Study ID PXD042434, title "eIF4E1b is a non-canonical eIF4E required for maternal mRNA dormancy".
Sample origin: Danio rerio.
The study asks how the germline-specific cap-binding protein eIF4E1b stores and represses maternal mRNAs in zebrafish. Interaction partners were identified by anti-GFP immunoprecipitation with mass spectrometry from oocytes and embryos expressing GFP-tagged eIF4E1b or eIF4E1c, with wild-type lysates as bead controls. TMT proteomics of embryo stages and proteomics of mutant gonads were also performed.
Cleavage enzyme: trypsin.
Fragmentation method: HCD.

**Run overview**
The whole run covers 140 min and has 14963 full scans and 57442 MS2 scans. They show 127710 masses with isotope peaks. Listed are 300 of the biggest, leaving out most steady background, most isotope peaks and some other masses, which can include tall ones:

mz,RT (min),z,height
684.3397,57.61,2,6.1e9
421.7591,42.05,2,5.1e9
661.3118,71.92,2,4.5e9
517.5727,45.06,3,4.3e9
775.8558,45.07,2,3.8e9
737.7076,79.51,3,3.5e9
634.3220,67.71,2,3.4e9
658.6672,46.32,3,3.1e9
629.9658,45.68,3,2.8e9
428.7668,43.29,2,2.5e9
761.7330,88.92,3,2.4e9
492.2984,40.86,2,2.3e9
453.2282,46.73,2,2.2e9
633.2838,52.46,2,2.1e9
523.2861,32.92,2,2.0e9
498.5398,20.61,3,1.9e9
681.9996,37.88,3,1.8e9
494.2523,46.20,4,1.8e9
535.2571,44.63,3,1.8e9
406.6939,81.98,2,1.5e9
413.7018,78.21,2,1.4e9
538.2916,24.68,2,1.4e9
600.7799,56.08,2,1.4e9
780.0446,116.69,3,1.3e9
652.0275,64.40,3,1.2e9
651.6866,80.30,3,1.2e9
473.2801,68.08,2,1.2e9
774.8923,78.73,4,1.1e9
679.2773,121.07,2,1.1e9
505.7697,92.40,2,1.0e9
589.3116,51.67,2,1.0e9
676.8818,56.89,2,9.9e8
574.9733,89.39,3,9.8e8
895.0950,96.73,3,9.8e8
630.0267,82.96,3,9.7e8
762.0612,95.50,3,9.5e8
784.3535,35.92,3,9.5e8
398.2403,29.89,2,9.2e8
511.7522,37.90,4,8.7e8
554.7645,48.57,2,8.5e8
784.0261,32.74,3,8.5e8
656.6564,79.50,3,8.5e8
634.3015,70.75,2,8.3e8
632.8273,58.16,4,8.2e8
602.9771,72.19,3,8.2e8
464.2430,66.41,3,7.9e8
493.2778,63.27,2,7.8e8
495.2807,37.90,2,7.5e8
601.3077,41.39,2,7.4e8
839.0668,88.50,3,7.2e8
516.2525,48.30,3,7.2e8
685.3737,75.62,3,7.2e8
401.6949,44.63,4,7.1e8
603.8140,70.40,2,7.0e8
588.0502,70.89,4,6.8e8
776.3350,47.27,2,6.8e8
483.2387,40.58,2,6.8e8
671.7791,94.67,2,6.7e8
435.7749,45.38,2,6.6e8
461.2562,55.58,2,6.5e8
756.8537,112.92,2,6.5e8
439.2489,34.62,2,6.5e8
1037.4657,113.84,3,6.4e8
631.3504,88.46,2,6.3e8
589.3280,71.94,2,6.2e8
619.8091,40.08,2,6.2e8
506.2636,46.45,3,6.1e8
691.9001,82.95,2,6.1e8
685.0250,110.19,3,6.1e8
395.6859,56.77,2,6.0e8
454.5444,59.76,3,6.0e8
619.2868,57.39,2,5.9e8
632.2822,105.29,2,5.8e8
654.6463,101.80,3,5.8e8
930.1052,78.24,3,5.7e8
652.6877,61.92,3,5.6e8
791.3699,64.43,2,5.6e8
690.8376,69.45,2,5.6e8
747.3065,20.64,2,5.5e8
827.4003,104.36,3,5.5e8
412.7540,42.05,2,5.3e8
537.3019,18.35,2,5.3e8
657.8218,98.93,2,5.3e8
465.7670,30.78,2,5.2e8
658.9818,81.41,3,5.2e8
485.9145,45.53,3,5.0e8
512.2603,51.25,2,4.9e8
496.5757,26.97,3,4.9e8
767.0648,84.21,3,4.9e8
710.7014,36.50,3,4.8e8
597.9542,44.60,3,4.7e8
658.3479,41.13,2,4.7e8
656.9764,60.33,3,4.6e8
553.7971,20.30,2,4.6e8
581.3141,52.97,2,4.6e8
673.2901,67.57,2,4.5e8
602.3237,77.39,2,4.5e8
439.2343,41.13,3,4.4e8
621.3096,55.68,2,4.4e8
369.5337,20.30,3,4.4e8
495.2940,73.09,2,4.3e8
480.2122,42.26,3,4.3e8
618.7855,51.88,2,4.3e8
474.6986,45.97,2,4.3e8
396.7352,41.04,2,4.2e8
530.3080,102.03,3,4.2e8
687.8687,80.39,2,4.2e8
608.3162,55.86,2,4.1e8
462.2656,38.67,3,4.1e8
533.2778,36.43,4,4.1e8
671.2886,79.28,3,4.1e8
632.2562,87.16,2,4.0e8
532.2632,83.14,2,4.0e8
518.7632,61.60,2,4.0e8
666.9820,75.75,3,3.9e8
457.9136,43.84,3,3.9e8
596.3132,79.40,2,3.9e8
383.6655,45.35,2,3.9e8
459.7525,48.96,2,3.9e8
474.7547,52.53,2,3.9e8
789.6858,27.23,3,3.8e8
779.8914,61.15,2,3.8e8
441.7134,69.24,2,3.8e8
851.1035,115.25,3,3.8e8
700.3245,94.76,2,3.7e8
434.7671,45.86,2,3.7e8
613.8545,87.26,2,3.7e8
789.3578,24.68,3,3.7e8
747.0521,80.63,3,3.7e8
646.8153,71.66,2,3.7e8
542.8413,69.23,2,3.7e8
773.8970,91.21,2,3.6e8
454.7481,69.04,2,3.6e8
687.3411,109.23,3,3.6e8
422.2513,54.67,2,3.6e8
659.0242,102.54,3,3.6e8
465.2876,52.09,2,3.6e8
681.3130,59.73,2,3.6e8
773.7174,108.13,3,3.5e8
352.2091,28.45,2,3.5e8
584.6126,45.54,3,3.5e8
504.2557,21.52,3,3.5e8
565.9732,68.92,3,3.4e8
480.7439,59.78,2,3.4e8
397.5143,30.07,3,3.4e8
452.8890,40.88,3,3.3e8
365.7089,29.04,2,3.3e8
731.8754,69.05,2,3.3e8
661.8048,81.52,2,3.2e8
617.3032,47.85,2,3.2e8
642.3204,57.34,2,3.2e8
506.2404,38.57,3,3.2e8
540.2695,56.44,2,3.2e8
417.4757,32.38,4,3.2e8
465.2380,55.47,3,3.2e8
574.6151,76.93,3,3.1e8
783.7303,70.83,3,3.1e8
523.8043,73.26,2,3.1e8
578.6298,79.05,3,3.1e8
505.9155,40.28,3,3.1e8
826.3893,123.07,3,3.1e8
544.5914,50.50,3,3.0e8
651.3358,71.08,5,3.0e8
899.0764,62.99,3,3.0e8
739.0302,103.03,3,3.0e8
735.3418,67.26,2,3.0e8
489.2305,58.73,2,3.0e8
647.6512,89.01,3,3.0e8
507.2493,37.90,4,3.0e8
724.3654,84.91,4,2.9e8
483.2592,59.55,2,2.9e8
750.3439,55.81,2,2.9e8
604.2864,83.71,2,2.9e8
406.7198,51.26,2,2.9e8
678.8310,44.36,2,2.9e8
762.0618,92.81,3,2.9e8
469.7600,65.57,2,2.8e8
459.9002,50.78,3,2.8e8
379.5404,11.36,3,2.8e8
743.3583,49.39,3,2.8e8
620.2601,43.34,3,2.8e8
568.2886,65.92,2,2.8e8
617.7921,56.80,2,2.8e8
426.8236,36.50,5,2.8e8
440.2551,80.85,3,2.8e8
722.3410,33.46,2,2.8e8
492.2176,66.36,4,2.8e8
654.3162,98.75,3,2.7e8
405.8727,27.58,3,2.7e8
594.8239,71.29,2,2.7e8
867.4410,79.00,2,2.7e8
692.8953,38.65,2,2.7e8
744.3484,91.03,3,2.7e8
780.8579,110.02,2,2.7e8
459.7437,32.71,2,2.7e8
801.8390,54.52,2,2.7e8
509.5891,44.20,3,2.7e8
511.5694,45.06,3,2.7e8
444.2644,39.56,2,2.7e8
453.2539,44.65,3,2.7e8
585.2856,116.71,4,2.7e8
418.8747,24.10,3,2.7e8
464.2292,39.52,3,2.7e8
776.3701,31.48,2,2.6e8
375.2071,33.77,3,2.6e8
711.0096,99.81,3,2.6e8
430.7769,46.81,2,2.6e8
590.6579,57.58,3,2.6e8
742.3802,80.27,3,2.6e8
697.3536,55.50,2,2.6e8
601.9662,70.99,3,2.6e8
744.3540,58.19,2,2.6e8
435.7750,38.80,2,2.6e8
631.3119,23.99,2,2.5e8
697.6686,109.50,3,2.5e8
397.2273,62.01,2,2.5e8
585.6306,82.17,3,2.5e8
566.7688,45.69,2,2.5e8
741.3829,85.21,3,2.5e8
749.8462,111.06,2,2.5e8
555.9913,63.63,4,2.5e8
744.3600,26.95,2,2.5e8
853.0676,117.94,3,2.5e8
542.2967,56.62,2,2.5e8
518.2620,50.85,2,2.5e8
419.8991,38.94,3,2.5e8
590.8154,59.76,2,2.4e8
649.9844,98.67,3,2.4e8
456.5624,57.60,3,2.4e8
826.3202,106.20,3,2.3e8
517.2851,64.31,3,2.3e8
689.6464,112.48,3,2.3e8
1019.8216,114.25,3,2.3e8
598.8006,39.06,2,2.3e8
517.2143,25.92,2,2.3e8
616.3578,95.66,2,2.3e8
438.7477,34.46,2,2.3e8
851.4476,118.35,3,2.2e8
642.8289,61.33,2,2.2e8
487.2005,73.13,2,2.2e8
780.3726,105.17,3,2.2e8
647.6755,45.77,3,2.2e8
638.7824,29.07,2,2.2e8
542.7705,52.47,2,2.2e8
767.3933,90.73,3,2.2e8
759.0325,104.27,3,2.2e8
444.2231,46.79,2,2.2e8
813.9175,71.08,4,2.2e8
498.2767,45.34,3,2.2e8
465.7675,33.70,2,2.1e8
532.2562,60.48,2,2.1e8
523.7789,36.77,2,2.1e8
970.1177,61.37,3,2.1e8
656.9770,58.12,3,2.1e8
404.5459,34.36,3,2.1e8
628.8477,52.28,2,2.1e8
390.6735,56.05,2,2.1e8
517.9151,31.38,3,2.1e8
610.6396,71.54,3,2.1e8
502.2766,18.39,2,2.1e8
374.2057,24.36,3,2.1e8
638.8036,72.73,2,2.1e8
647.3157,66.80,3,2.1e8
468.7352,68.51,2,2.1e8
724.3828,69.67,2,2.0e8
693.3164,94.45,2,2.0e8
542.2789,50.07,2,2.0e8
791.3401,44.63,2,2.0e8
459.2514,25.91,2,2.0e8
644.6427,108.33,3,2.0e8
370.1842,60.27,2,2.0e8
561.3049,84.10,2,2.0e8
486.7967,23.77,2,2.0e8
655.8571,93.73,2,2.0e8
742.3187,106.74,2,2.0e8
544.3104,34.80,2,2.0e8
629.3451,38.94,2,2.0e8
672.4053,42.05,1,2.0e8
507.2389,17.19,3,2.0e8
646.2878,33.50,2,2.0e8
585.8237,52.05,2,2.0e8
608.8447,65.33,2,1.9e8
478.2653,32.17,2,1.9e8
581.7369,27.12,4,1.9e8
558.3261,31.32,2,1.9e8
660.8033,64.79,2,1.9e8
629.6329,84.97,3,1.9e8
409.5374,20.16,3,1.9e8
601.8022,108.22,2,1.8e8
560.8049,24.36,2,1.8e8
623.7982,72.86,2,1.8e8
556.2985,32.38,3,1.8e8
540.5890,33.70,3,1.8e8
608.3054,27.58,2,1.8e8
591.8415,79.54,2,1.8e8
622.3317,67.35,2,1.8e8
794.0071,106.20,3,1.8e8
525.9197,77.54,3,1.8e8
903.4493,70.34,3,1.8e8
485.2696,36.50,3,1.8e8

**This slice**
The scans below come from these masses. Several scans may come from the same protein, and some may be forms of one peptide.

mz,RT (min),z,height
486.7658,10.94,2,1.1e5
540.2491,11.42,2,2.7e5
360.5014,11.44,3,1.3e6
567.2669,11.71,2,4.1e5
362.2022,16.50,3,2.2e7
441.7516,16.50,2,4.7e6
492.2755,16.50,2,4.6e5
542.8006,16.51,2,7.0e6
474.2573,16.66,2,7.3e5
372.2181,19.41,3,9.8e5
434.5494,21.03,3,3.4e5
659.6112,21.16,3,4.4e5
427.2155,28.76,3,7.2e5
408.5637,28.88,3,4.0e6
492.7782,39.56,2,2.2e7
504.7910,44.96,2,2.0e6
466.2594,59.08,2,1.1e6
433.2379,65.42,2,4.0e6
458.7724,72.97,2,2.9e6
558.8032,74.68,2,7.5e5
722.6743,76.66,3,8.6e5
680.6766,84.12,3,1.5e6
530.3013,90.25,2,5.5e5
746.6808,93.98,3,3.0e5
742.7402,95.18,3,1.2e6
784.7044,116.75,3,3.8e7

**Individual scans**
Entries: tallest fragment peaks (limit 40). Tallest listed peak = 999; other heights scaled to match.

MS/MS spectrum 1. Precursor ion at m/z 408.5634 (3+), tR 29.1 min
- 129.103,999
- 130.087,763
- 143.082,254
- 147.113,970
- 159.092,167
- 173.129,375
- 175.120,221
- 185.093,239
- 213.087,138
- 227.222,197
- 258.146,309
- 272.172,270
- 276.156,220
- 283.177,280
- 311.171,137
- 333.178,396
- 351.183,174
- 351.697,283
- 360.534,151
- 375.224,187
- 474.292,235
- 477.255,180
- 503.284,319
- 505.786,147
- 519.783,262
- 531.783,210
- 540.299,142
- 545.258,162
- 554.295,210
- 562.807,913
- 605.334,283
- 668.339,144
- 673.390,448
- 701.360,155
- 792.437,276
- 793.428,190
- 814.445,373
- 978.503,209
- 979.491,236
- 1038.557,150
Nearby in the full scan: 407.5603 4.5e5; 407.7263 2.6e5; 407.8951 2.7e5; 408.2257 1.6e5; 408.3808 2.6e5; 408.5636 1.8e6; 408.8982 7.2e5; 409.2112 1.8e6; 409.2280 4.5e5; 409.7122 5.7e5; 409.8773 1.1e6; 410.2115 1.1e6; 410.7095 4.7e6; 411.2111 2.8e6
Proposed peptides:
1) VNT[Dehydrated]LIRPDGEK | 90%
Source protein: Large ribosomal subunit protein uL23 (rpl23a, F1QGI3)
Assignments:
y1-H2O	129.103
y1-NH3	130.087
y1	147.113
int. PD-CO	185.093
int. PD	213.087
y2-H2O	258.146
y2	276.156
int. NT[Dehydrated]L	311.171
y3	333.178
y6^2+	351.183
y9^2+	505.786
y5	545.258
y10-NH3^2+	554.295
y10^2+	562.807
y6	701.360
y7	814.445

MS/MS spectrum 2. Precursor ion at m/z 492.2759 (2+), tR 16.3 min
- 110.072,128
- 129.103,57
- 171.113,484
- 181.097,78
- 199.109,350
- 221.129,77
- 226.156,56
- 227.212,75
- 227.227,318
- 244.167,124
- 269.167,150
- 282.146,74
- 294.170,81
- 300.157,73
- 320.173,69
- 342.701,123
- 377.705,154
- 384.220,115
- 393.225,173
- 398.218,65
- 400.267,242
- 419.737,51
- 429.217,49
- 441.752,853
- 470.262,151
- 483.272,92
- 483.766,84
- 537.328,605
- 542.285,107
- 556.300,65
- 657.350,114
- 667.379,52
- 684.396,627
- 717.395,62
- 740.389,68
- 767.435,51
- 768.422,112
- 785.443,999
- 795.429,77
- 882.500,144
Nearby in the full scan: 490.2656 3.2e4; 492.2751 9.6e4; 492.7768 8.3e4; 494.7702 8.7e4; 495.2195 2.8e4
Proposed peptides:
1) TPTFHRPK | 99%
Source protein: Large ribosomal subunit protein uL23 (rpl23a, F1QGI3)
Assignments:
imm H	110.072
y1-H2O	129.103
a2	171.113
b2-H2O	181.097
b2	199.109
y2-H2O	226.156
y2	244.167
y4^2+	269.167
b3-H2O	282.146
int. HR	294.170
b3	300.157
y5^2+	342.701
y6-H2O^2+	384.220
y6^2+	393.225
y3	400.267
b4-H2O	429.217
y7^2+	441.752
p-H2O^2+	483.272
p-NH3^2+	483.766
y4	537.328
int. TFHR	542.285
y5	684.396
b6	740.389
y6-H2O	767.435
y6-NH3	768.422
y6	785.443
y7	882.500

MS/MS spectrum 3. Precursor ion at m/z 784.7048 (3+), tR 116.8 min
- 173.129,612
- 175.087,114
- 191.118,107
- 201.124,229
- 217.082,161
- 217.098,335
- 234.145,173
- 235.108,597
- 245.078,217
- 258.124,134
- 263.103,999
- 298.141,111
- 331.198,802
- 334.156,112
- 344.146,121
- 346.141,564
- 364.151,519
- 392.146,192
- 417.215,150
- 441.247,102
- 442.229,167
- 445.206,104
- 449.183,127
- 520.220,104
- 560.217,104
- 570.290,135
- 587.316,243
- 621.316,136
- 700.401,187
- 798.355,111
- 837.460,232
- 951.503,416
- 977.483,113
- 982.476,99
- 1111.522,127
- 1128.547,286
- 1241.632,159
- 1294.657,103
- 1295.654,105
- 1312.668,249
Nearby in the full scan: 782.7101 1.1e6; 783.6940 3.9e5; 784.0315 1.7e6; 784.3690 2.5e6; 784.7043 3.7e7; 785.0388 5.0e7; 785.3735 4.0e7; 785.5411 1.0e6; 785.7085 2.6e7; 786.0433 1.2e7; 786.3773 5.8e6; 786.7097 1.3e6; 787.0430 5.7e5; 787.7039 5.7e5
Proposed peptides: unknown

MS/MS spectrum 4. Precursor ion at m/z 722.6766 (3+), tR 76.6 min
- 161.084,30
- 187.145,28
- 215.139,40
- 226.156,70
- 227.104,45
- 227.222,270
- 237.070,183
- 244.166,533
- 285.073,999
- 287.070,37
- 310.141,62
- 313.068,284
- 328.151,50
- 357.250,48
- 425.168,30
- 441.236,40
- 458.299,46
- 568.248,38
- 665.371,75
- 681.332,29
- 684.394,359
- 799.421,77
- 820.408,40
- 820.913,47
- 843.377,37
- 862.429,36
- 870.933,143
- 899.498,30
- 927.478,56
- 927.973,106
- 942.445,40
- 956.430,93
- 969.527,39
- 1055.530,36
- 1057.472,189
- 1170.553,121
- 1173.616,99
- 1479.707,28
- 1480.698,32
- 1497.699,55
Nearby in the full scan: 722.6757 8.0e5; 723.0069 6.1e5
Proposed peptides:
1) C[+45.9877]YITSQNHGFAVDPETLPK | 90%
Source protein: Multifunctional protein CAD (cad, A0A8M3AL15)
Assignments:
int. IT-CO	187.145
int. IT	215.139
y2-H2O	226.156
int. PE	227.104
y2	244.166
a2	285.073
int. PET-H2O	310.141
b2	313.068
int. PET	328.151
y3	357.250
y8-NH3^2+	441.236
y4	458.299
y6	684.394
y7	799.421
y15^2+	820.408
y15^2+ isotope	820.913
y16^2+	870.933
y17^2+	927.478
y17^2+ isotope	927.973
y9	969.527
y11	1173.616

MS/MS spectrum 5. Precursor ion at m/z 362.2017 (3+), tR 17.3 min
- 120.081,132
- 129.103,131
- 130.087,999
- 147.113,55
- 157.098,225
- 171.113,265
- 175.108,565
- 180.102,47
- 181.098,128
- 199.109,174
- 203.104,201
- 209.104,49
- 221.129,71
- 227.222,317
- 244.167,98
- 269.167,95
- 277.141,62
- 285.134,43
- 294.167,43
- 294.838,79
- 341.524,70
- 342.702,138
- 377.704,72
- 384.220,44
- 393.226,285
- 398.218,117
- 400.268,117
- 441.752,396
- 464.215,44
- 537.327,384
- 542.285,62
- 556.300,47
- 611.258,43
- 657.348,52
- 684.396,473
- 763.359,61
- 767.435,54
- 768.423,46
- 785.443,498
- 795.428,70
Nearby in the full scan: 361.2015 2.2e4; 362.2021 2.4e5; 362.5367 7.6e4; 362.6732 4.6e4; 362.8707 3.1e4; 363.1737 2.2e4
Against scan 2, this peptide measures about 101.05 Da heavier. The two peak together, so the shorter may have broken off the longer in the ion source. Recurring here: scan 2's y3, y4, y4^2+, y5, y5^2+, y6, y6^2+ and y7^2+.
Proposed peptides:
1) TTPTFHRPK | 99%
Source protein: Large ribosomal subunit protein uL23 (rpl23a, F1QGI3)
Assignments:
imm F	120.081
y1-H2O	129.103
y1-NH3	130.087
y1	147.113
int. TP-CO	171.113
a2	175.108
int. TP-H2O	181.098
int. TP	199.109
b2	203.104
y2	244.167
y4^2+	269.167
int. FH	285.134
int. HR	294.167
y7^3+	294.838
y5^2+	342.702
y6-H2O^2+	384.220
y6^2+	393.226
y3	400.268
y7^2+	441.752
y4	537.327
int. TFHR	542.285
y5	684.396
y6-H2O	767.435
y6-NH3	768.423
y6	785.443

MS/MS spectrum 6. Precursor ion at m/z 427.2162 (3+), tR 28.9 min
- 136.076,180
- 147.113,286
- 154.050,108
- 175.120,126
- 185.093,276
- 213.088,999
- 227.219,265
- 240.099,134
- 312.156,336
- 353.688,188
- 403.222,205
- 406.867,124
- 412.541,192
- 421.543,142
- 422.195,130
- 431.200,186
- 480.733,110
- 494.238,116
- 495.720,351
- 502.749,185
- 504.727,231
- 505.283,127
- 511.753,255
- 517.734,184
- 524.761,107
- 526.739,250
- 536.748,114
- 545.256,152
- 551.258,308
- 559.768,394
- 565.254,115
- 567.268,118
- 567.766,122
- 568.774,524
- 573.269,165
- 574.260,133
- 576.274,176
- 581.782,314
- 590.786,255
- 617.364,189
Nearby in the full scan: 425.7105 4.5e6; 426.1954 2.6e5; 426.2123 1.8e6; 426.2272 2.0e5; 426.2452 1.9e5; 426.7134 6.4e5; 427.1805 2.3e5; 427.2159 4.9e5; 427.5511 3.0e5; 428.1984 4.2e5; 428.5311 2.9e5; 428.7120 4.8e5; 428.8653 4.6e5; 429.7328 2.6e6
Proposed peptides: no reliable match

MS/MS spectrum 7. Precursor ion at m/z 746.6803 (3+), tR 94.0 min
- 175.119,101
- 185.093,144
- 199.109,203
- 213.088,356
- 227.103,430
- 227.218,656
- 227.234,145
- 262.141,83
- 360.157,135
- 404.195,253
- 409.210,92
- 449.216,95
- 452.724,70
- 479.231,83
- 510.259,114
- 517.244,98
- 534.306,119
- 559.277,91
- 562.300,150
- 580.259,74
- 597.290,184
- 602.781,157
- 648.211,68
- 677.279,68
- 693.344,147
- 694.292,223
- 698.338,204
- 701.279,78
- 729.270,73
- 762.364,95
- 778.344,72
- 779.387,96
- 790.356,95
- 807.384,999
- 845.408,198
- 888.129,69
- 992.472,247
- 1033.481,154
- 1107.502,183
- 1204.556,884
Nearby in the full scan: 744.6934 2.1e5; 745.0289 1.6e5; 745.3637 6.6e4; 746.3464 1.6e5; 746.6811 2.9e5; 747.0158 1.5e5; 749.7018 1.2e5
Proposed peptides:
1) LPDHVMNPEPDFFTSTFDK at M+1 | 90%
Assignments:
int. PD-CO	185.093
int. PE-CO	199.109
int. PD	213.088
int. PE	227.103
y2	262.141
int. PDF	360.157
b7^2+	404.195
y3	409.210
int. PDHV	449.216
b8^2+	452.724
y4	510.259
b9^2+	517.244
a5	534.306
b5	562.300
y5-NH3	580.259
y5	597.290
y10^2+	602.781
b6	693.344
y6	698.338
a7	779.387
b7-NH3	790.356
b7	807.384
y7	845.408
y8	992.472
b9	1033.481
y9	1107.502
y10	1204.556

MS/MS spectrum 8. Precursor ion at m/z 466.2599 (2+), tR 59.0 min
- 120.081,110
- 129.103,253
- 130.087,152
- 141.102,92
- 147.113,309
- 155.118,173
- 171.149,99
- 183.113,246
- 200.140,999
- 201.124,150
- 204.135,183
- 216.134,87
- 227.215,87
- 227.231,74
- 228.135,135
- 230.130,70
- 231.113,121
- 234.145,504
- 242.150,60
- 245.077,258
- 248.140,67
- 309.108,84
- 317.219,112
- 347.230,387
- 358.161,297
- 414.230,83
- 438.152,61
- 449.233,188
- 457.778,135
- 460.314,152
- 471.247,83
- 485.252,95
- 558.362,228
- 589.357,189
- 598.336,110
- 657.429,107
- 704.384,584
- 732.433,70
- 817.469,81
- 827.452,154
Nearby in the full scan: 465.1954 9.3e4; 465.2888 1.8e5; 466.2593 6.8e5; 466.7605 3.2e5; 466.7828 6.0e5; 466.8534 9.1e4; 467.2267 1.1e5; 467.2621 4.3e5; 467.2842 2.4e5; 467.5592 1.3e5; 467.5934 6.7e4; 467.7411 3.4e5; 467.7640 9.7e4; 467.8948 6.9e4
Proposed peptides:
1) NLDEILSK | 99%
Source protein: Endoplasmic reticulum lectin (os9, Q08C06)
Assignments:
y1-H2O	129.103
y1-NH3	130.087
y1	147.113
int. LS-H2O	183.113
a2	200.140
int. LS	201.124
y2-H2O	216.134
b2	228.135
y2	234.145
int. DE	245.077
y3	347.230
int. LDE	358.161
y4	460.314
int. LDEI	471.247
y5	589.357
y6	704.384
y7	817.469

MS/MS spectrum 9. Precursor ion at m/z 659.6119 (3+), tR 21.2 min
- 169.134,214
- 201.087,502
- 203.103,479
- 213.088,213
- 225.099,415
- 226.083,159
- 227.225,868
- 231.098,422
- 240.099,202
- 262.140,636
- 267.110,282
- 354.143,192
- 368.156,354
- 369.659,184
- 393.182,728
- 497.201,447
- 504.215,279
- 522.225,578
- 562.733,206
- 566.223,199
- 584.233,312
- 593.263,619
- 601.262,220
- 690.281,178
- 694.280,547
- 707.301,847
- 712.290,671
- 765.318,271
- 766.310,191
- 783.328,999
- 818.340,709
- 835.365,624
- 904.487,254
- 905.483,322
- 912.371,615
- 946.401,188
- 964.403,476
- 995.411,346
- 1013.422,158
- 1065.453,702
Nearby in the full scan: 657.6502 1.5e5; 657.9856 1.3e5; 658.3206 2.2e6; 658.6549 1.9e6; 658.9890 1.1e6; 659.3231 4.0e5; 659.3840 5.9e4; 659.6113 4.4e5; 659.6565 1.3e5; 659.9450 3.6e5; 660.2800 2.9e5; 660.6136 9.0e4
Proposed peptides:
1) TEHESQAETEQNAEMDK | 99%
Source protein: Endoplasmic reticulum lectin (os9, Q08C06)
Assignments:
int. AE	201.087
a2	203.103
b2-H2O	213.088
b2	231.098
b4-H2O^2+	240.099
y2	262.140
int. EH	267.110
int. HES	354.143
b3	368.156
y3	393.182
b4	497.201
y4-H2O	504.215
y4	522.225
b10-H2O^2+	562.733
b5-H2O	566.223
b5	584.233
y5	593.263
y6-NH3	690.281
b6-H2O	694.280
y6	707.301
b6	712.290
b7-H2O	765.318
b7-NH3	766.310
b7	783.328
y7-NH3	818.340
y7	835.365
b8	912.371
y8-H2O	946.401
y8	964.403
b9-H2O	995.411
b9	1013.422
y9	1065.453

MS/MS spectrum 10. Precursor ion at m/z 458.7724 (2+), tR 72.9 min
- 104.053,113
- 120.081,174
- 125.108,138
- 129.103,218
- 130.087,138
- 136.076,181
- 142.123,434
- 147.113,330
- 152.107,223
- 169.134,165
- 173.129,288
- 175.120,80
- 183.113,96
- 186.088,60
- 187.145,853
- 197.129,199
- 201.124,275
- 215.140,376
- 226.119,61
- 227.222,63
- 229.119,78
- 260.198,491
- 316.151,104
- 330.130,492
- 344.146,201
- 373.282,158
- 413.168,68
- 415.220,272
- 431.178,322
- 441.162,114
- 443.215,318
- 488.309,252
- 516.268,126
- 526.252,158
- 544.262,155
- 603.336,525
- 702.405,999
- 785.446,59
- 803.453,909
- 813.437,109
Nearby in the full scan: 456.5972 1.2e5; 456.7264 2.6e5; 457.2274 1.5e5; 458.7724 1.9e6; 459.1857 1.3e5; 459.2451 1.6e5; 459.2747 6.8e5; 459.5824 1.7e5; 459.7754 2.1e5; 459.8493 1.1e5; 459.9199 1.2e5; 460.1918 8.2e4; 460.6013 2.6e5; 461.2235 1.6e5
Proposed peptides:
1) LTVDDIIK | 99%
Source protein: Multifunctional protein CAD (cad, A0A8M3AL15)
Assignments:
y1-H2O	129.103
y1-NH3	130.087
y1	147.113
int. TV-CO	173.129
int. TV-H2O	183.113
a2	187.145
b2-H2O	197.129
int. TV	201.124
b2	215.140
int. DI	229.119
y2	260.198
int. TVD	316.151
int. VDD	330.130
int. DDI	344.146
y3	373.282
int. TVDD	431.178
int. VDDI	443.215
y4	488.309
a5	516.268
b5-H2O	526.252
b5	544.262
y5	603.336
y6	702.405
y7-H2O	785.446
y7	803.453

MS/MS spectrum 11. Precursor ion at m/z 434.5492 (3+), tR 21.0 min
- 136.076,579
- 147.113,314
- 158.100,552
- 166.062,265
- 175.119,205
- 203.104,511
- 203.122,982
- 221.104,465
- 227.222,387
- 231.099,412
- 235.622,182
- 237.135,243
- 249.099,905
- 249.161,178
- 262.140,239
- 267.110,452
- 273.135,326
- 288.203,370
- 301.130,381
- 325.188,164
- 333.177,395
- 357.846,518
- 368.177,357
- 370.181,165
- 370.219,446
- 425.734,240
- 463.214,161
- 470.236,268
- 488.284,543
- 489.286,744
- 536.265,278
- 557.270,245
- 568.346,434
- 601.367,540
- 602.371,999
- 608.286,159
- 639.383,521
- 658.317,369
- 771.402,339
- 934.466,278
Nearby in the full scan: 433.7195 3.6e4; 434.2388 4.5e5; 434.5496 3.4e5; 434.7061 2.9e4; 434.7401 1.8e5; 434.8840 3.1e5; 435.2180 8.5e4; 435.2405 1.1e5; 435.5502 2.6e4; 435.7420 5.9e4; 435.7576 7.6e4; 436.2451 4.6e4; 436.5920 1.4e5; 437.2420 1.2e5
Proposed peptides:
1) MVHYLTSHADK | 99%
Source protein: PAT complex subunit CCDC47 (ccdc47, Q66I12)
Assignments:
imm Y	136.076
y1	147.113
a2	203.122
y4^2+	235.622
y2	262.140
y3	333.177
y9^3+	357.846
b3	368.177
y4	470.236
y9^2+	536.265
y5	557.270
y6	658.317
y7	771.402
y8	934.466

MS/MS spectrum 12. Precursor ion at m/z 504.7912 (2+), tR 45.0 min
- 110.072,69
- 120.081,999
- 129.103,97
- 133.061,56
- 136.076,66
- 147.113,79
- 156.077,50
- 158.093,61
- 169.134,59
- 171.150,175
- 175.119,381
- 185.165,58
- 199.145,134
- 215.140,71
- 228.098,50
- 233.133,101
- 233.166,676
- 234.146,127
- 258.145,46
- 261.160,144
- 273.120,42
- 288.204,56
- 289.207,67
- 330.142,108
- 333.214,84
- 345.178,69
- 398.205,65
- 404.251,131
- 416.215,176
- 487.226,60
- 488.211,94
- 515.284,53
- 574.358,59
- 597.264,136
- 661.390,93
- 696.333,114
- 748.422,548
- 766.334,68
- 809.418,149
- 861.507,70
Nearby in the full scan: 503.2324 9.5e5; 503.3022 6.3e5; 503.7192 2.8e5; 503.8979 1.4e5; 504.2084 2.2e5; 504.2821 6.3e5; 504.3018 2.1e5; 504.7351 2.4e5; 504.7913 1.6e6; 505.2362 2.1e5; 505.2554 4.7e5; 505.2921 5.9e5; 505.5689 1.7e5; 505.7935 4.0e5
Proposed peptides:
1) FLSSAVAVSK | 99%
Source protein: Multifunctional protein CAD (cad, A0A8M3AL15)
Assignments:
imm F	120.081
y1-H2O	129.103
y1	147.113
a2	233.166
y2	234.146
int. SAV	258.145
b2	261.160
y3	333.214
int. SSAV	345.178
y4	404.251
y6	574.358
y7	661.390
y8	748.422
y9	861.507

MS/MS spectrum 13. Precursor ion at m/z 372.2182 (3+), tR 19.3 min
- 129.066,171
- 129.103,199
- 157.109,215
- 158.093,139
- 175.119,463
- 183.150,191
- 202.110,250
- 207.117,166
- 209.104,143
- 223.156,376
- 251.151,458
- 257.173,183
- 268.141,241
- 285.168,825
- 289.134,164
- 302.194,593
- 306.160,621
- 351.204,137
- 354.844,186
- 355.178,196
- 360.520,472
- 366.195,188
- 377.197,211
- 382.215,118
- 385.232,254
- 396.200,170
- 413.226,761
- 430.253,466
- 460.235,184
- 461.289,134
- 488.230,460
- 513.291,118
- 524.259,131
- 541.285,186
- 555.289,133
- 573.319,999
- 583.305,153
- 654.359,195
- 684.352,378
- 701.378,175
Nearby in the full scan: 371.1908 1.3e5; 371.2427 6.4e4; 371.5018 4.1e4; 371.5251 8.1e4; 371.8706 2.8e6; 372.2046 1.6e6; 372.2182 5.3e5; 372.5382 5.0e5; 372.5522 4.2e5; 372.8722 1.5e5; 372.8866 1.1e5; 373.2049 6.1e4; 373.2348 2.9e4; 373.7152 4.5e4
Proposed peptides:
1) HLPIVAHAEK | 90%
Source protein: Multifunctional protein CAD (cad, A0A8M3AL15)
Assignments:
y1-H2O	129.103
a2	223.156
b2	251.151
b4	461.289
y5	555.289
y6	654.359

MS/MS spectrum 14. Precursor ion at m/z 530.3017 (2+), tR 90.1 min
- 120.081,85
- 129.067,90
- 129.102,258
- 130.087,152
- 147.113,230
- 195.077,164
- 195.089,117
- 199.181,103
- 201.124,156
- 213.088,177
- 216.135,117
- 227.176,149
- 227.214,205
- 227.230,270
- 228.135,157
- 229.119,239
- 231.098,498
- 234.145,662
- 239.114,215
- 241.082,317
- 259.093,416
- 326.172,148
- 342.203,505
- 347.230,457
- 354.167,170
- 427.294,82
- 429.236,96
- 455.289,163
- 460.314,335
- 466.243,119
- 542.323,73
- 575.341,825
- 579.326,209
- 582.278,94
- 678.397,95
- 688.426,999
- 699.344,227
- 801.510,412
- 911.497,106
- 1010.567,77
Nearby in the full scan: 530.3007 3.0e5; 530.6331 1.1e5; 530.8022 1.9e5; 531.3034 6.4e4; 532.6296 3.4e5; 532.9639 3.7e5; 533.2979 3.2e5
Proposed peptides:
1) EEILDILSK | 99%
Source protein: RNA binding motif protein 12Ba isoform X1 (rbm12ba, A0AB32T5C1)
Assignments:
y1-H2O	129.102
y1-NH3	130.087
y1	147.113
int. IL-CO	199.181
int. LS	201.124
y2-H2O	216.135
int. IL	227.176
int. LD	229.119
a2	231.098
y2	234.145
b2-H2O	241.082
b2	259.093
int. ILD	342.203
y3	347.230
b3-H2O	354.167
int. DILS	429.236
int. ILDI	455.289
y4	460.314
y5	575.341
b5-H2O	582.278
y6	688.426
y7	801.510

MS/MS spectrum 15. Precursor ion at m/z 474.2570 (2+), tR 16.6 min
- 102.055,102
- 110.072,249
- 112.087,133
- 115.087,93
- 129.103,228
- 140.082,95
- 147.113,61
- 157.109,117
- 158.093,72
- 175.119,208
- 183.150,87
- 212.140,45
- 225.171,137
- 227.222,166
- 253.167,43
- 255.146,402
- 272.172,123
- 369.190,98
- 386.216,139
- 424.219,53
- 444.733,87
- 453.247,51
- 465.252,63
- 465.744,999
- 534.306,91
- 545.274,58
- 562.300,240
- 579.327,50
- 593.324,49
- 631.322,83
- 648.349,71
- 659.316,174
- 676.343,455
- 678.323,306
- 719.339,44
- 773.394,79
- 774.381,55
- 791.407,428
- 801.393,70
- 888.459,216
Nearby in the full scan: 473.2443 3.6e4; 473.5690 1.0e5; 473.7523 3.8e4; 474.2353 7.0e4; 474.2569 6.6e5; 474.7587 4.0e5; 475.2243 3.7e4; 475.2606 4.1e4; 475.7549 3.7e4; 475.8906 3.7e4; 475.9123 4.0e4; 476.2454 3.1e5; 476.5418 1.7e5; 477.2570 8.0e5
Proposed peptides:
1) RLYENPR | 99%
Source protein: Multifunctional protein CAD (cad, A0A8M3AL15)
Assignments:
imm E	102.055
imm R-NH3	112.087
y1-H2O	157.109
y1-NH3	158.093
y1	175.119
b2-NH3	253.167
y2-NH3	255.146
y2	272.172
y3-NH3	369.190
y3	386.216
p-H2O^2+	465.252
p-NH3^2+	465.744
a4	534.306
b4-NH3	545.274
b4	562.300
a5	648.349
b5-NH3	659.316
b5	676.343
y5	678.323
b6	773.394
y6-NH3	774.381
y6	791.407

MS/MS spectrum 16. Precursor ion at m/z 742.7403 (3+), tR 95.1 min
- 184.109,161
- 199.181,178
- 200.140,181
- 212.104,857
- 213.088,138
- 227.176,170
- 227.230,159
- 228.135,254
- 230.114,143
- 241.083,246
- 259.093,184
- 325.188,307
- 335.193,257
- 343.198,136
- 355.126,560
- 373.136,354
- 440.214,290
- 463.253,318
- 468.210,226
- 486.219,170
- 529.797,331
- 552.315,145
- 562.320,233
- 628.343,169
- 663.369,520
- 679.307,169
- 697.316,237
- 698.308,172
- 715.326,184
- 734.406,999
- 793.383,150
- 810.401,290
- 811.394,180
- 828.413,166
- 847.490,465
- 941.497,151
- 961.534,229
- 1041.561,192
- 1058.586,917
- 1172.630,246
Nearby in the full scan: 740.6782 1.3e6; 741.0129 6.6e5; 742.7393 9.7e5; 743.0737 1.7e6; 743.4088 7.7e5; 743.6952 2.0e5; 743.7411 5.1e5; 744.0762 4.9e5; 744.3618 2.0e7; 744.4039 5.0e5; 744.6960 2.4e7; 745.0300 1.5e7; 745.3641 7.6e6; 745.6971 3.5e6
Proposed peptides:
1) EENIQTILINPNIATVQTSK | 99%
Source protein: Multifunctional protein CAD (cad, A0A8M3AL15)
Assignments:
int. NP-CO	184.109
int. IL-CO	199.181
int. NI-CO	200.140
int. NP	212.104
int. IL	227.176
int. NI	228.135
int. QT	230.114
b2-H2O	241.083
b2	259.093
int. INP	325.188
y3	335.193
int. IQT	343.198
b3-H2O	355.126
b3	373.136
y4	463.253
b4-H2O	468.210
b4	486.219
y10^2+	529.797
y5	562.320
y6	663.369
b6-H2O	697.316
b6	715.326
y7	734.406
b7-H2O	810.401
b7	828.413
y8	847.490
b8	941.497
y9	961.534
y10-NH3	1041.561
y10	1058.586
y11	1172.630

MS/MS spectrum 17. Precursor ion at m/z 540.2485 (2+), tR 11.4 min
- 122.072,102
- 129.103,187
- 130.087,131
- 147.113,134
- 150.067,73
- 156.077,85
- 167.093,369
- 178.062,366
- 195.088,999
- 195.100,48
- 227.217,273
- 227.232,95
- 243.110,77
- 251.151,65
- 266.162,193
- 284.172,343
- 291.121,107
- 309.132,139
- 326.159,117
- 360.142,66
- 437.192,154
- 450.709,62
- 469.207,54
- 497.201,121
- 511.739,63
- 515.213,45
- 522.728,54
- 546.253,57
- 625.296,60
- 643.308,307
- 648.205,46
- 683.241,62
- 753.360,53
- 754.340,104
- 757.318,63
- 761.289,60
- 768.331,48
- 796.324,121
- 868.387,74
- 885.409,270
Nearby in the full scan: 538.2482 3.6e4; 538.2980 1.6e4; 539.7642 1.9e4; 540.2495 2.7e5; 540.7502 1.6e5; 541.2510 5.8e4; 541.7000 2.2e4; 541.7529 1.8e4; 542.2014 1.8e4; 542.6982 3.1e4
Proposed peptides:
1) GHNQPC[+45.9877]IHK | 90%
Source protein: Multifunctional protein CAD (cad, A0A8M3AL15)
Assignments:
y1-H2O	129.103
y1-NH3	130.087
y1	147.113
a2	167.093
b2	195.088
int. NQ	243.110
int. IH	251.151
y2-H2O	266.162
y2	284.172
b3-H2O	291.121
b3	309.132
int. PC[+45.9877]I	360.142
b4	437.192
int. PC[+45.9877]IH	497.201
y8^2+	511.739
y4	546.253
y5	643.308
b6	683.241
y6-NH3	754.340
a7	768.331
b7	796.324
y7-NH3	868.387
y7	885.409

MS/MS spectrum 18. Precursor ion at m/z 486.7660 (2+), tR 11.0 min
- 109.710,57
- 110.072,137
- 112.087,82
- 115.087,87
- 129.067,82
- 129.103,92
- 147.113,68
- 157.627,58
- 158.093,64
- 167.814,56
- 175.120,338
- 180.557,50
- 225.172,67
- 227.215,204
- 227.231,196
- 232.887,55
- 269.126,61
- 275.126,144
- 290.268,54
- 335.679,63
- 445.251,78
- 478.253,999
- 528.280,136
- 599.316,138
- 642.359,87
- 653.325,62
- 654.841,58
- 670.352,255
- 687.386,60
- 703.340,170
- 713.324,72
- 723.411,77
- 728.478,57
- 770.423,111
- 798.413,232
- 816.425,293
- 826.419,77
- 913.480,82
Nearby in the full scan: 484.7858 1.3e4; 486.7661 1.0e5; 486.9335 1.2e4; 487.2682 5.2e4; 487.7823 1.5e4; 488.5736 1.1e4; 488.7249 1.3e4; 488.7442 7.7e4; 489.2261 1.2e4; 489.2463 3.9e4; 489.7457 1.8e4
Proposed peptides:
1) RLEEAAQR | 99%
Source protein: PAT complex subunit CCDC47 (ccdc47, Q66I12)
Assignments:
imm R-NH3	112.087
y1-NH3	158.093
y1	175.120
b6^2+	335.679
y4	445.251
p-NH3^2+	478.253
b4	528.280
b5	599.316
a6	642.359
b6-NH3	653.325
b6	670.352
y6	703.340
a7	770.423
b7	798.413
y7	816.425

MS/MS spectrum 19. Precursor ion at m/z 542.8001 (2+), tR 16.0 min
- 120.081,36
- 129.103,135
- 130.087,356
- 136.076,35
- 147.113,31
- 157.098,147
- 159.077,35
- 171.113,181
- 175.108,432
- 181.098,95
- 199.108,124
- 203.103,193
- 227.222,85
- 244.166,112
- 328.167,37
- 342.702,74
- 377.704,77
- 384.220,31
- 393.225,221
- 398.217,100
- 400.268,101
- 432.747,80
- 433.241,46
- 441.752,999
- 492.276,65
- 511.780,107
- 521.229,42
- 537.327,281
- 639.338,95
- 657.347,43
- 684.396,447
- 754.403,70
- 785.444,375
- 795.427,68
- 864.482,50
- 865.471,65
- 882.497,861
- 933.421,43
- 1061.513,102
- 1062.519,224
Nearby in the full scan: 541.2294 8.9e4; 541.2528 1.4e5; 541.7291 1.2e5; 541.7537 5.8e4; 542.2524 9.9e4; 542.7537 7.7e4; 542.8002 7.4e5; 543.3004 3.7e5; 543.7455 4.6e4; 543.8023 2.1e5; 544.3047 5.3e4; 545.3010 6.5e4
The same neutral mass as scan 5, in a different charge state. Shared peaks include that scan's y2, y3, y4, y5, y5^2+, y6, y6^2+ and y7^2+.
Proposed peptides:
1) TTPTFHRPK | 99%
Source protein: Large ribosomal subunit protein uL23 (rpl23a, F1QGI3)
Assignments:
imm F	120.081
y1-H2O	129.103
y1-NH3	130.087
y1	147.113
int. TP-CO	171.113
a2	175.108
int. TP-H2O	181.098
int. TP	199.108
b2	203.103
y2	244.166
y5^2+	342.702
y6-H2O^2+	384.220
y6^2+	393.225
y3	400.268
y7-H2O^2+	432.747
y7-NH3^2+	433.241
y7^2+	441.752
y8^2+	492.276
y4	537.327
int. PTFHR	639.338
y5	684.396
y6	785.444
y7-H2O	864.482
y7-NH3	865.471
y7	882.497

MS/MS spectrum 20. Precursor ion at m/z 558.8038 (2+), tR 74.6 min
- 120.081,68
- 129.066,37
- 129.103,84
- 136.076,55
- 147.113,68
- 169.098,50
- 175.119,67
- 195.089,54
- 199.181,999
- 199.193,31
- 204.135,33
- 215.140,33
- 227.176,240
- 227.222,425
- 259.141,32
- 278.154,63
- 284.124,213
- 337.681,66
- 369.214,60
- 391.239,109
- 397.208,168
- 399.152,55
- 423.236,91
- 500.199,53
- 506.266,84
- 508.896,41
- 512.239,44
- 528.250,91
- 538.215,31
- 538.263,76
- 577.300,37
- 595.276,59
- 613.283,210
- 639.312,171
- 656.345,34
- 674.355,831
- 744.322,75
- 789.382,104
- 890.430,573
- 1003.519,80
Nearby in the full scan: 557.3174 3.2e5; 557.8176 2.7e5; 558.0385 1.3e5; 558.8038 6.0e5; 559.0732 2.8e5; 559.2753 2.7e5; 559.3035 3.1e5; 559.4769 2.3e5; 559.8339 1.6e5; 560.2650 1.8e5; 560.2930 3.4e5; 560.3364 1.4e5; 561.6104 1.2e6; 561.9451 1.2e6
Proposed peptides:
1) IITDPADLMK | 99%
Source protein: Endoplasmic reticulum lectin (os9, Q08C06)
Assignments:
y1-H2O	129.103
y1	147.113
int. PA	169.098
a2	199.181
int. IT	215.140
b2	227.176
y2	278.154
int. DPA	284.124
y6^2+	337.681
y3	391.239
int. PADL	397.208
int. DPAD	399.152
y4	506.266
int. PADLM	528.250
y5	577.300
y6-H2O	656.345
y6	674.355
y7	789.382
y8	890.430
y9	1003.519

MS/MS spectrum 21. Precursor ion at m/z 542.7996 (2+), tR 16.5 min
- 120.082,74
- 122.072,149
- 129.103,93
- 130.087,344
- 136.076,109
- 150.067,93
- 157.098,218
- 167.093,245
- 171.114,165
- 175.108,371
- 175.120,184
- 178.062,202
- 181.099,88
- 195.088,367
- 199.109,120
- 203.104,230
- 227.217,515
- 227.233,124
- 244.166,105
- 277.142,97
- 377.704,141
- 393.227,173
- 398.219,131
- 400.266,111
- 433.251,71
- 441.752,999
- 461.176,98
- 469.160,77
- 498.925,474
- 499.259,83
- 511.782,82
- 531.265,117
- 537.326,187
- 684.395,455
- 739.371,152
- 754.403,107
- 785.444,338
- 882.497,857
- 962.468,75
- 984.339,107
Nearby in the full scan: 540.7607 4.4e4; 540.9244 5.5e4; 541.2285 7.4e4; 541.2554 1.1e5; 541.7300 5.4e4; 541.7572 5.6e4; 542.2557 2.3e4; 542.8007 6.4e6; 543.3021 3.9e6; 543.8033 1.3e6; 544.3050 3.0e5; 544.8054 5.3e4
The same precursor as scan 19. Recurring here: scan 19's y2, y3, y4, y5, y6, y6^2+, y7 and y7^2+.
Proposed peptides:
1) TTPTFHRPK | 99%
Source protein: Large ribosomal subunit protein uL23 (rpl23a, F1QGI3)
Assignments:
imm F	120.082
y1-H2O	129.103
y1-NH3	130.087
int. TP-CO	171.114
a2	175.108
int. TP-H2O	181.099
int. TP	199.109
b2	203.104
y2	244.166
y6^2+	393.227
y3	400.266
y7^2+	441.752
y4	537.326
y5	684.395
y6	785.444
y7	882.497

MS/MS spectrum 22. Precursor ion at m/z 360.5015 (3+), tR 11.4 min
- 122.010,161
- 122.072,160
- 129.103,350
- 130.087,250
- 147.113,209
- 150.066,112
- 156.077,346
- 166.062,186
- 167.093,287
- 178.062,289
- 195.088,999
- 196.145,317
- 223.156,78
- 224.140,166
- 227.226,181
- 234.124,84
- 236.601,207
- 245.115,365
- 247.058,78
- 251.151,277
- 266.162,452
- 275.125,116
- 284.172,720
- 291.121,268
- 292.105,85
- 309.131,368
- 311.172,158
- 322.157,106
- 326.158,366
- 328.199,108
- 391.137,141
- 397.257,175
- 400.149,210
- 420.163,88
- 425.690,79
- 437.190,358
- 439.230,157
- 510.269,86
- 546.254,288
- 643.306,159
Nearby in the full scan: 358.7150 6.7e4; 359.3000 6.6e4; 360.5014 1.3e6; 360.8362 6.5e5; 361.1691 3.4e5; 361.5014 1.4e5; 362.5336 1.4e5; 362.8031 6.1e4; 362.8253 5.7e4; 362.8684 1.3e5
Same neutral mass as scan 17, in a different charge state and at about the same time. Recurring here: that scan's b2, b3, b4, y1, y2, y4 and y5.
Proposed peptides:
1) GHNQPC[+45.9877]IHK | 90%
Source protein: Multifunctional protein CAD (cad, A0A8M3AL15)
Assignments:
y1-H2O	129.103
y1-NH3	130.087
y1	147.113
a2	167.093
b2	195.088
int. IH-CO	223.156
int. PC[+45.9877]	247.058
int. IH	251.151
y2-H2O	266.162
y2	284.172
b3-H2O	291.121
b3-NH3	292.105
b3	309.131
y5^2+	322.157
y3	397.257
int. C[+45.9877]IH	400.149
b4-NH3	420.163
b4	437.190
y4	546.254
y5	643.306

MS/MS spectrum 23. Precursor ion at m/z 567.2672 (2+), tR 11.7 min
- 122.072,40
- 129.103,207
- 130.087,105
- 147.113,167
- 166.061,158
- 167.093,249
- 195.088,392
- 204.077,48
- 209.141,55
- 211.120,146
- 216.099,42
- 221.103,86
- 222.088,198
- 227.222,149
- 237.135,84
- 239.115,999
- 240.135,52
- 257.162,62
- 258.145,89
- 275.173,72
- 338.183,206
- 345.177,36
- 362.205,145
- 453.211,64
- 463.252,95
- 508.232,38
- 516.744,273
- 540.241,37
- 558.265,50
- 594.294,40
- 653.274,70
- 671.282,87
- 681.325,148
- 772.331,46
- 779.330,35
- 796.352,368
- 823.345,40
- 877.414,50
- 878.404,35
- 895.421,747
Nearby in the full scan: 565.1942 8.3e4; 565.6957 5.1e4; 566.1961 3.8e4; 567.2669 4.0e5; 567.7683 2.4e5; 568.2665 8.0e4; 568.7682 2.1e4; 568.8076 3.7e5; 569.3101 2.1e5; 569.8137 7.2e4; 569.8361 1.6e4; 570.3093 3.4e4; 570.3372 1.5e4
Proposed peptides:
1) THVDSMTSQK | 99%
Source protein: Multifunctional protein CAD (cad, A0A8M3AL15)
Assignments:
y1-H2O	129.103
y1-NH3	130.087
y1	147.113
int. HV-CO	209.141
a2	211.120
int. SQ	216.099
b2-H2O	221.103
int. HV	237.135
b2	239.115
y2-H2O	257.162
y2-NH3	258.145
y2	275.173
b3	338.183
y3-NH3	345.177
y3	362.205
b4	453.211
y4	463.252
y9-NH3^2+	508.232
y9^2+	516.744
b5	540.241
p-H2O^2+	558.265
y5	594.294
b6-H2O	653.274
b6	671.282
y6	681.325
b7	772.331
y7-NH3	779.330
y7	796.352
y8-H2O	877.414
y8	895.421

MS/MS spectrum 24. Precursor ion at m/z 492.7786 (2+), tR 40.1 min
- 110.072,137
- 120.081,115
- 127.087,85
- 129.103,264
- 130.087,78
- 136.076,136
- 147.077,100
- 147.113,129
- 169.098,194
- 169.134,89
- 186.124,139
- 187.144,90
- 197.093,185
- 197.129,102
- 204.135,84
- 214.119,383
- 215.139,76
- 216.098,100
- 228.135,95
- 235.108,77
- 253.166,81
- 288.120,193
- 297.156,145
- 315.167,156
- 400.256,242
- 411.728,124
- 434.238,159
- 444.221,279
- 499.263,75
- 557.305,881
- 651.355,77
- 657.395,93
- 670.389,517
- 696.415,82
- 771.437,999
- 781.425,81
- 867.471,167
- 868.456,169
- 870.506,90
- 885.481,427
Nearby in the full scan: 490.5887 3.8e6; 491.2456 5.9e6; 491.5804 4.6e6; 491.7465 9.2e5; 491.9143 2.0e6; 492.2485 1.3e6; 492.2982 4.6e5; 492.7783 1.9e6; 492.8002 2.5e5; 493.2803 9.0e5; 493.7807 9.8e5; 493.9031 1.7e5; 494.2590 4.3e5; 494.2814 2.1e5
Proposed peptides:
1) VNTLIRPDG | 99%
Source protein: Large ribosomal subunit protein uL23 (rpl23a, F1QGI3)
Assignments:
a2	186.124
int. TL-CO	187.144
b2-NH3	197.093
int. TL-H2O	197.129
b2	214.119
int. TL	215.139
int. NT	216.098
y3	288.120
b3-H2O	297.156
b3	315.167
y8-H2O^2+	434.238
y4	444.221
y5	557.305
y6	670.389
y7	771.437
y8-H2O	867.471
y8-NH3	868.456
y8	885.481

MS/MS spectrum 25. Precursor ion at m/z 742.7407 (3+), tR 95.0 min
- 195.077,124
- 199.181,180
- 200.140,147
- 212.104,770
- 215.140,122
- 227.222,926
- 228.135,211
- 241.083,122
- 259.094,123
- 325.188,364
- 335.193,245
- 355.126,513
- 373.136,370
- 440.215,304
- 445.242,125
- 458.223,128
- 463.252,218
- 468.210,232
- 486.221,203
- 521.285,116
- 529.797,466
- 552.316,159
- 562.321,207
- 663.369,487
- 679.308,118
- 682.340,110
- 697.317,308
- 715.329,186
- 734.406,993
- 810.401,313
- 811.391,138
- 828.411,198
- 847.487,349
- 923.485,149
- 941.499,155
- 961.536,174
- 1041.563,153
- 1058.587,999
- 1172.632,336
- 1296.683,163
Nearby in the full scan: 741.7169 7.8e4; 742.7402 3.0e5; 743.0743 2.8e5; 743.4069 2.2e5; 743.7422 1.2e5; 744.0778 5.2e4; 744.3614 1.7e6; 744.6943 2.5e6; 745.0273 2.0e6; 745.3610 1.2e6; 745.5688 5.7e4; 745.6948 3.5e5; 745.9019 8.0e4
Same precursor as scan 16 and at about the same time. The peaks in common include scan 16's y5, y6, y7, y8, y9, y10, y10^2+ and y11.
Proposed peptides:
1) EENIQTILINPNIATVQTSK | 99%
Source protein: Multifunctional protein CAD (cad, A0A8M3AL15)
Assignments:
int. NI-CO	200.140
int. NP	212.104
int. TI	215.140
int. NI	228.135
b2-H2O	241.083
b2	259.094
int. INP	325.188
y3	335.193
b3-H2O	355.126
b3	373.136
y4-H2O	445.242
a4	458.223
y4	463.252
b4-H2O	468.210
b4	486.221
y10-NH3^2+	521.285
y10^2+	529.797
y5	562.321
y6	663.369
b6-H2O	697.317
b6	715.329
y7	734.406
b7-H2O	810.401
b7-NH3	811.391
b7	828.411
y8	847.487
b8-H2O	923.485
b8	941.499
y9	961.536
y10-NH3	1041.563
y10	1058.587
y11	1172.632

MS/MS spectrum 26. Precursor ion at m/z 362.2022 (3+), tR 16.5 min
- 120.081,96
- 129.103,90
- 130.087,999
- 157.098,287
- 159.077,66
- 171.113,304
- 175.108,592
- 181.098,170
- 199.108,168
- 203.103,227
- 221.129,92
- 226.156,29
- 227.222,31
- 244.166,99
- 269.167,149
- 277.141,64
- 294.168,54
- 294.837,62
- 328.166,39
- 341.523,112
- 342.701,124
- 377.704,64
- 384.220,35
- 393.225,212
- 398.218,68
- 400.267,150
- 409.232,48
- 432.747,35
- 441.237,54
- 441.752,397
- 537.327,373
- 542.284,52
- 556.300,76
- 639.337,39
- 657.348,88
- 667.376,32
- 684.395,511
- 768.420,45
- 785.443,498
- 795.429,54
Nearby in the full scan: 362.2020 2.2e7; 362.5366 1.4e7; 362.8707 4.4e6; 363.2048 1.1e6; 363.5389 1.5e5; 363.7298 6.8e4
The same neutral mass as scan 21, in a different charge state and at about the same time. The peaks in common include that scan's b2, y2, y3, y4, y5, y6, y6^2+ and y7^2+.
Proposed peptides:
1) TTPTFHRPK | 99%
Source protein: Large ribosomal subunit protein uL23 (rpl23a, F1QGI3)
Assignments:
imm F	120.081
y1-H2O	129.103
y1-NH3	130.087
int. TP-CO	171.113
a2	175.108
int. TP-H2O	181.098
int. TP	199.108
b2	203.103
y2-H2O	226.156
y2	244.166
y4^2+	269.167
int. HR	294.168
y7^3+	294.837
y5^2+	342.701
y6-H2O^2+	384.220
y6^2+	393.225
y3	400.267
y7-H2O^2+	432.747
int. FHR	441.237
y7^2+	441.752
y4	537.327
int. TFHR	542.284
int. PTFHR	639.337
y5	684.395
y6-NH3	768.420
y6	785.443

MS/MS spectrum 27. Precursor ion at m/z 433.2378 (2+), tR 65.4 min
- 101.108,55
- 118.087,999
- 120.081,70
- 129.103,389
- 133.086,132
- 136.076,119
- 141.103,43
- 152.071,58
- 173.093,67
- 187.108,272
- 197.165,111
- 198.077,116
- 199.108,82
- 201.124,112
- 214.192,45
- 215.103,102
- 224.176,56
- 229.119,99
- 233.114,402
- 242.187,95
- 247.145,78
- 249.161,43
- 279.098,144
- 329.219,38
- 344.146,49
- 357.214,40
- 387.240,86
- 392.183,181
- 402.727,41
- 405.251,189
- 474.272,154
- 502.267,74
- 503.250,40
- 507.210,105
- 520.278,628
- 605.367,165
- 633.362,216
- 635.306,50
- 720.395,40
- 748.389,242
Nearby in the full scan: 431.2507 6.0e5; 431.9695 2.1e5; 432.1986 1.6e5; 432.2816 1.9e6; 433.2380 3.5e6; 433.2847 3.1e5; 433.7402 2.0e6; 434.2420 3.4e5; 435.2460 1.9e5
Proposed peptides:
1) KLYDIDV | 98%
Source protein: Large ribosomal subunit protein uL23 (rpl23a, F1QGI3)
Assignments:
a1	101.108
y1	118.087
imm Y	136.076
int. DI-CO	201.124
a2	214.192
y2-H2O	215.103
b2-H2O	224.176
int. DI	229.119
y2	233.114
b2	242.187
int. YD	279.098
int. DID	344.146
b3-H2O	387.240
int. LYD	392.183
b3	405.251
b4-H2O	502.267
b4-NH3	503.250
int. YDID	507.210
b4	520.278
a5	605.367
b5	633.362
a6	720.395
b6	748.389

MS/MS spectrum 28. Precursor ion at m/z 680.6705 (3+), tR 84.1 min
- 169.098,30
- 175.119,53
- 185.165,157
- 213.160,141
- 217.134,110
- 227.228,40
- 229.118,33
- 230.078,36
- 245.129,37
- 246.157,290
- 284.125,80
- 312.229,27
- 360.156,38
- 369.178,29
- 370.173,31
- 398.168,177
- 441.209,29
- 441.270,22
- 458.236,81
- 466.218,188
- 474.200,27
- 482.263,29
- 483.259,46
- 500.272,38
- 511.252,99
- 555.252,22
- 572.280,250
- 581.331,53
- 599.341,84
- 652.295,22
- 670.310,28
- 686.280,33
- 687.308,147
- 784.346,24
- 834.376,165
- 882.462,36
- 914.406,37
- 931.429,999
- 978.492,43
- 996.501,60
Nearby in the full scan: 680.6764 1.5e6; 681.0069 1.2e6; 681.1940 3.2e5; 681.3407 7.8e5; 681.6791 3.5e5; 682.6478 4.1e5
Proposed peptides:
1) LVVEGTPADNIPFDNPDAR | 90%
Source protein: Multifunctional protein CAD (cad, A0A8M3AL15)
Assignments:
int. PA	169.098
y1	175.119
a2	185.165
b2	213.160
int. PF-CO	217.134
int. VE	229.118
int. DN	230.078
int. PF	245.129
y2	246.157
int. PAD	284.125
b3	312.229
int. PFD	360.156
int. PADN	398.168
y4-NH3	441.209
b4	441.270
y4	458.236
y8^2+	466.218
int. PFDN	474.200
int. PADNI	511.252
y5-NH3	555.252
y5	572.280
b6-H2O	581.331
b6	599.341
int. PFDNPD	686.280
y6	687.308
y7	834.376
b9	882.462
y8-NH3	914.406
y8	931.429
b10-H2O	978.492
b10	996.501

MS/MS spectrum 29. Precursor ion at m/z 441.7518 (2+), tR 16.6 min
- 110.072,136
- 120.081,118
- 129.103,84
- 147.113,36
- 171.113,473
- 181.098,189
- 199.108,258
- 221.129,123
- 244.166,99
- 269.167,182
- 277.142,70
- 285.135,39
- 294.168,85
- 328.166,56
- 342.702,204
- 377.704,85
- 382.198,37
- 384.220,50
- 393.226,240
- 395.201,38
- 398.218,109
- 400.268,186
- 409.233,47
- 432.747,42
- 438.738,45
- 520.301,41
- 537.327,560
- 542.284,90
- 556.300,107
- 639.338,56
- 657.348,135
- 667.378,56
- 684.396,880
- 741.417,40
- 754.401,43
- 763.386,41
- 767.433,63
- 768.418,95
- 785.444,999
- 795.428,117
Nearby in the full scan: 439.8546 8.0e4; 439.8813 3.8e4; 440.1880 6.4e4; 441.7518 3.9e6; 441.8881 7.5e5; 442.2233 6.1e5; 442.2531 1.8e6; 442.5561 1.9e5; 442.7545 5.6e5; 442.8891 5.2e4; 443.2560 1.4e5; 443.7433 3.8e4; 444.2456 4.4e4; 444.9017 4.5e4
Relative to scan 2, the neutral mass is about 101.05 Da lighter. The two peak together, so the shorter may have broken off the longer in the ion source. Recurring here: scan 2's y2, y3, y4, y4^2+, y5, y5^2+, y6 and y6^2+. Moved by the same mass: that scan's b3 to 199.108 (b2 here), b6 to 639.338 (b5 here).
Proposed peptides:
1) PTFHRPK | 99%
Source protein: Large ribosomal subunit protein uL23 (rpl23a, F1QGI3)
Assignments:
imm H	110.072
imm F	120.081
y1-H2O	129.103
y1	147.113
a2	171.113
b2-H2O	181.098
b2	199.108
y2	244.166
y4^2+	269.167
int. FH	285.135
int. HR	294.168
b3-H2O	328.166
y5^2+	342.702
y6-H2O^2+	384.220
y6^2+	393.226
y3	400.268
p-H2O^2+	432.747
y4-NH3	520.301
y4	537.327
int. TFHR	542.284
b5	639.338
y5	684.396
y6-H2O	767.433
y6-NH3	768.418
y6	785.444

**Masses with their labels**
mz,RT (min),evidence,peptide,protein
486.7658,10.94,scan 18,RLEEAAQR,ccdc47
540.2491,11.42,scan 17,GHNQPC[+45.9877]IHK,cad
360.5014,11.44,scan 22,GHNQPC[+45.9877]IHK,cad
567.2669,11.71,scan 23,THVDSMTSQK,cad
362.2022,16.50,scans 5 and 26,TTPTFHRPK,rpl23a
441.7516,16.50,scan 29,PTFHRPK,rpl23a
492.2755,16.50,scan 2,TPTFHRPK,rpl23a
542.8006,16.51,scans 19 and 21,TTPTFHRPK,rpl23a
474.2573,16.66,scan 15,RLYENPR,cad
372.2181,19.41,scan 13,HLPIVAHAEK,cad
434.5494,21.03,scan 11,MVHYLTSHADK,ccdc47
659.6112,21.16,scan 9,TEHESQAETEQNAEMDK,os9
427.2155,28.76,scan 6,unknown,-
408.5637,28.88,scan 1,VNT[Dehydrated]LIRPDGEK,rpl23a
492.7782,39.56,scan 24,VNTLIRPDG,rpl23a
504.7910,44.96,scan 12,FLSSAVAVSK,cad
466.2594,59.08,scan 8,NLDEILSK,os9
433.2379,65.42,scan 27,KLYDIDV,rpl23a
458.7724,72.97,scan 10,LTVDDIIK,cad
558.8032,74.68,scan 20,IITDPADLMK,os9
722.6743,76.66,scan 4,C[+45.9877]YITSQNHGFAVDPETLPK,cad
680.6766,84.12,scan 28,LVVEGTPADNIPFDNPDAR,cad
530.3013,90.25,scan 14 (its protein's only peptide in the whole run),EEILDILSK,rbm12ba (rests on one peptide)
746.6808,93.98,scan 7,LPDHVMNPEPDFFTSTFDK at M+1,-
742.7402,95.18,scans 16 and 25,EENIQTILINPNIATVQTSK,cad
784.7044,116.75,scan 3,unknown,-

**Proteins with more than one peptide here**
- Scans 1, 2, 5, 19, 21, 24, 26, 27 and 29: 6 peptides of Large ribosomal subunit protein uL23 (rpl23a, F1QGI3). These scans cover residues 41-49, 114-120 and 123-133 of its 155 residues.
- Scans 4, 10, 12, 13, 15, 16, 17, 22, 23, 25 and 28: 9 peptides of Multifunctional protein CAD (cad, A0A8M3AL15). These scans cover residues 142-160, 279-287, 292-310, 427-446, 1115-1124, 1457-1466, 1590-1599 and 1729-1743 of its 2256 residues.
- Scans 8, 9 and 20: 3 peptides of Endoplasmic reticulum lectin (os9, Q08C06). These scans cover residues 238-245, 337-346 and 474-490 of its 669 residues.
- Scans 11 and 18: 2 peptides of PAT complex subunit CCDC47 (ccdc47, Q66I12). These scans cover residues 320-330 and 458-465 of its 486 residues.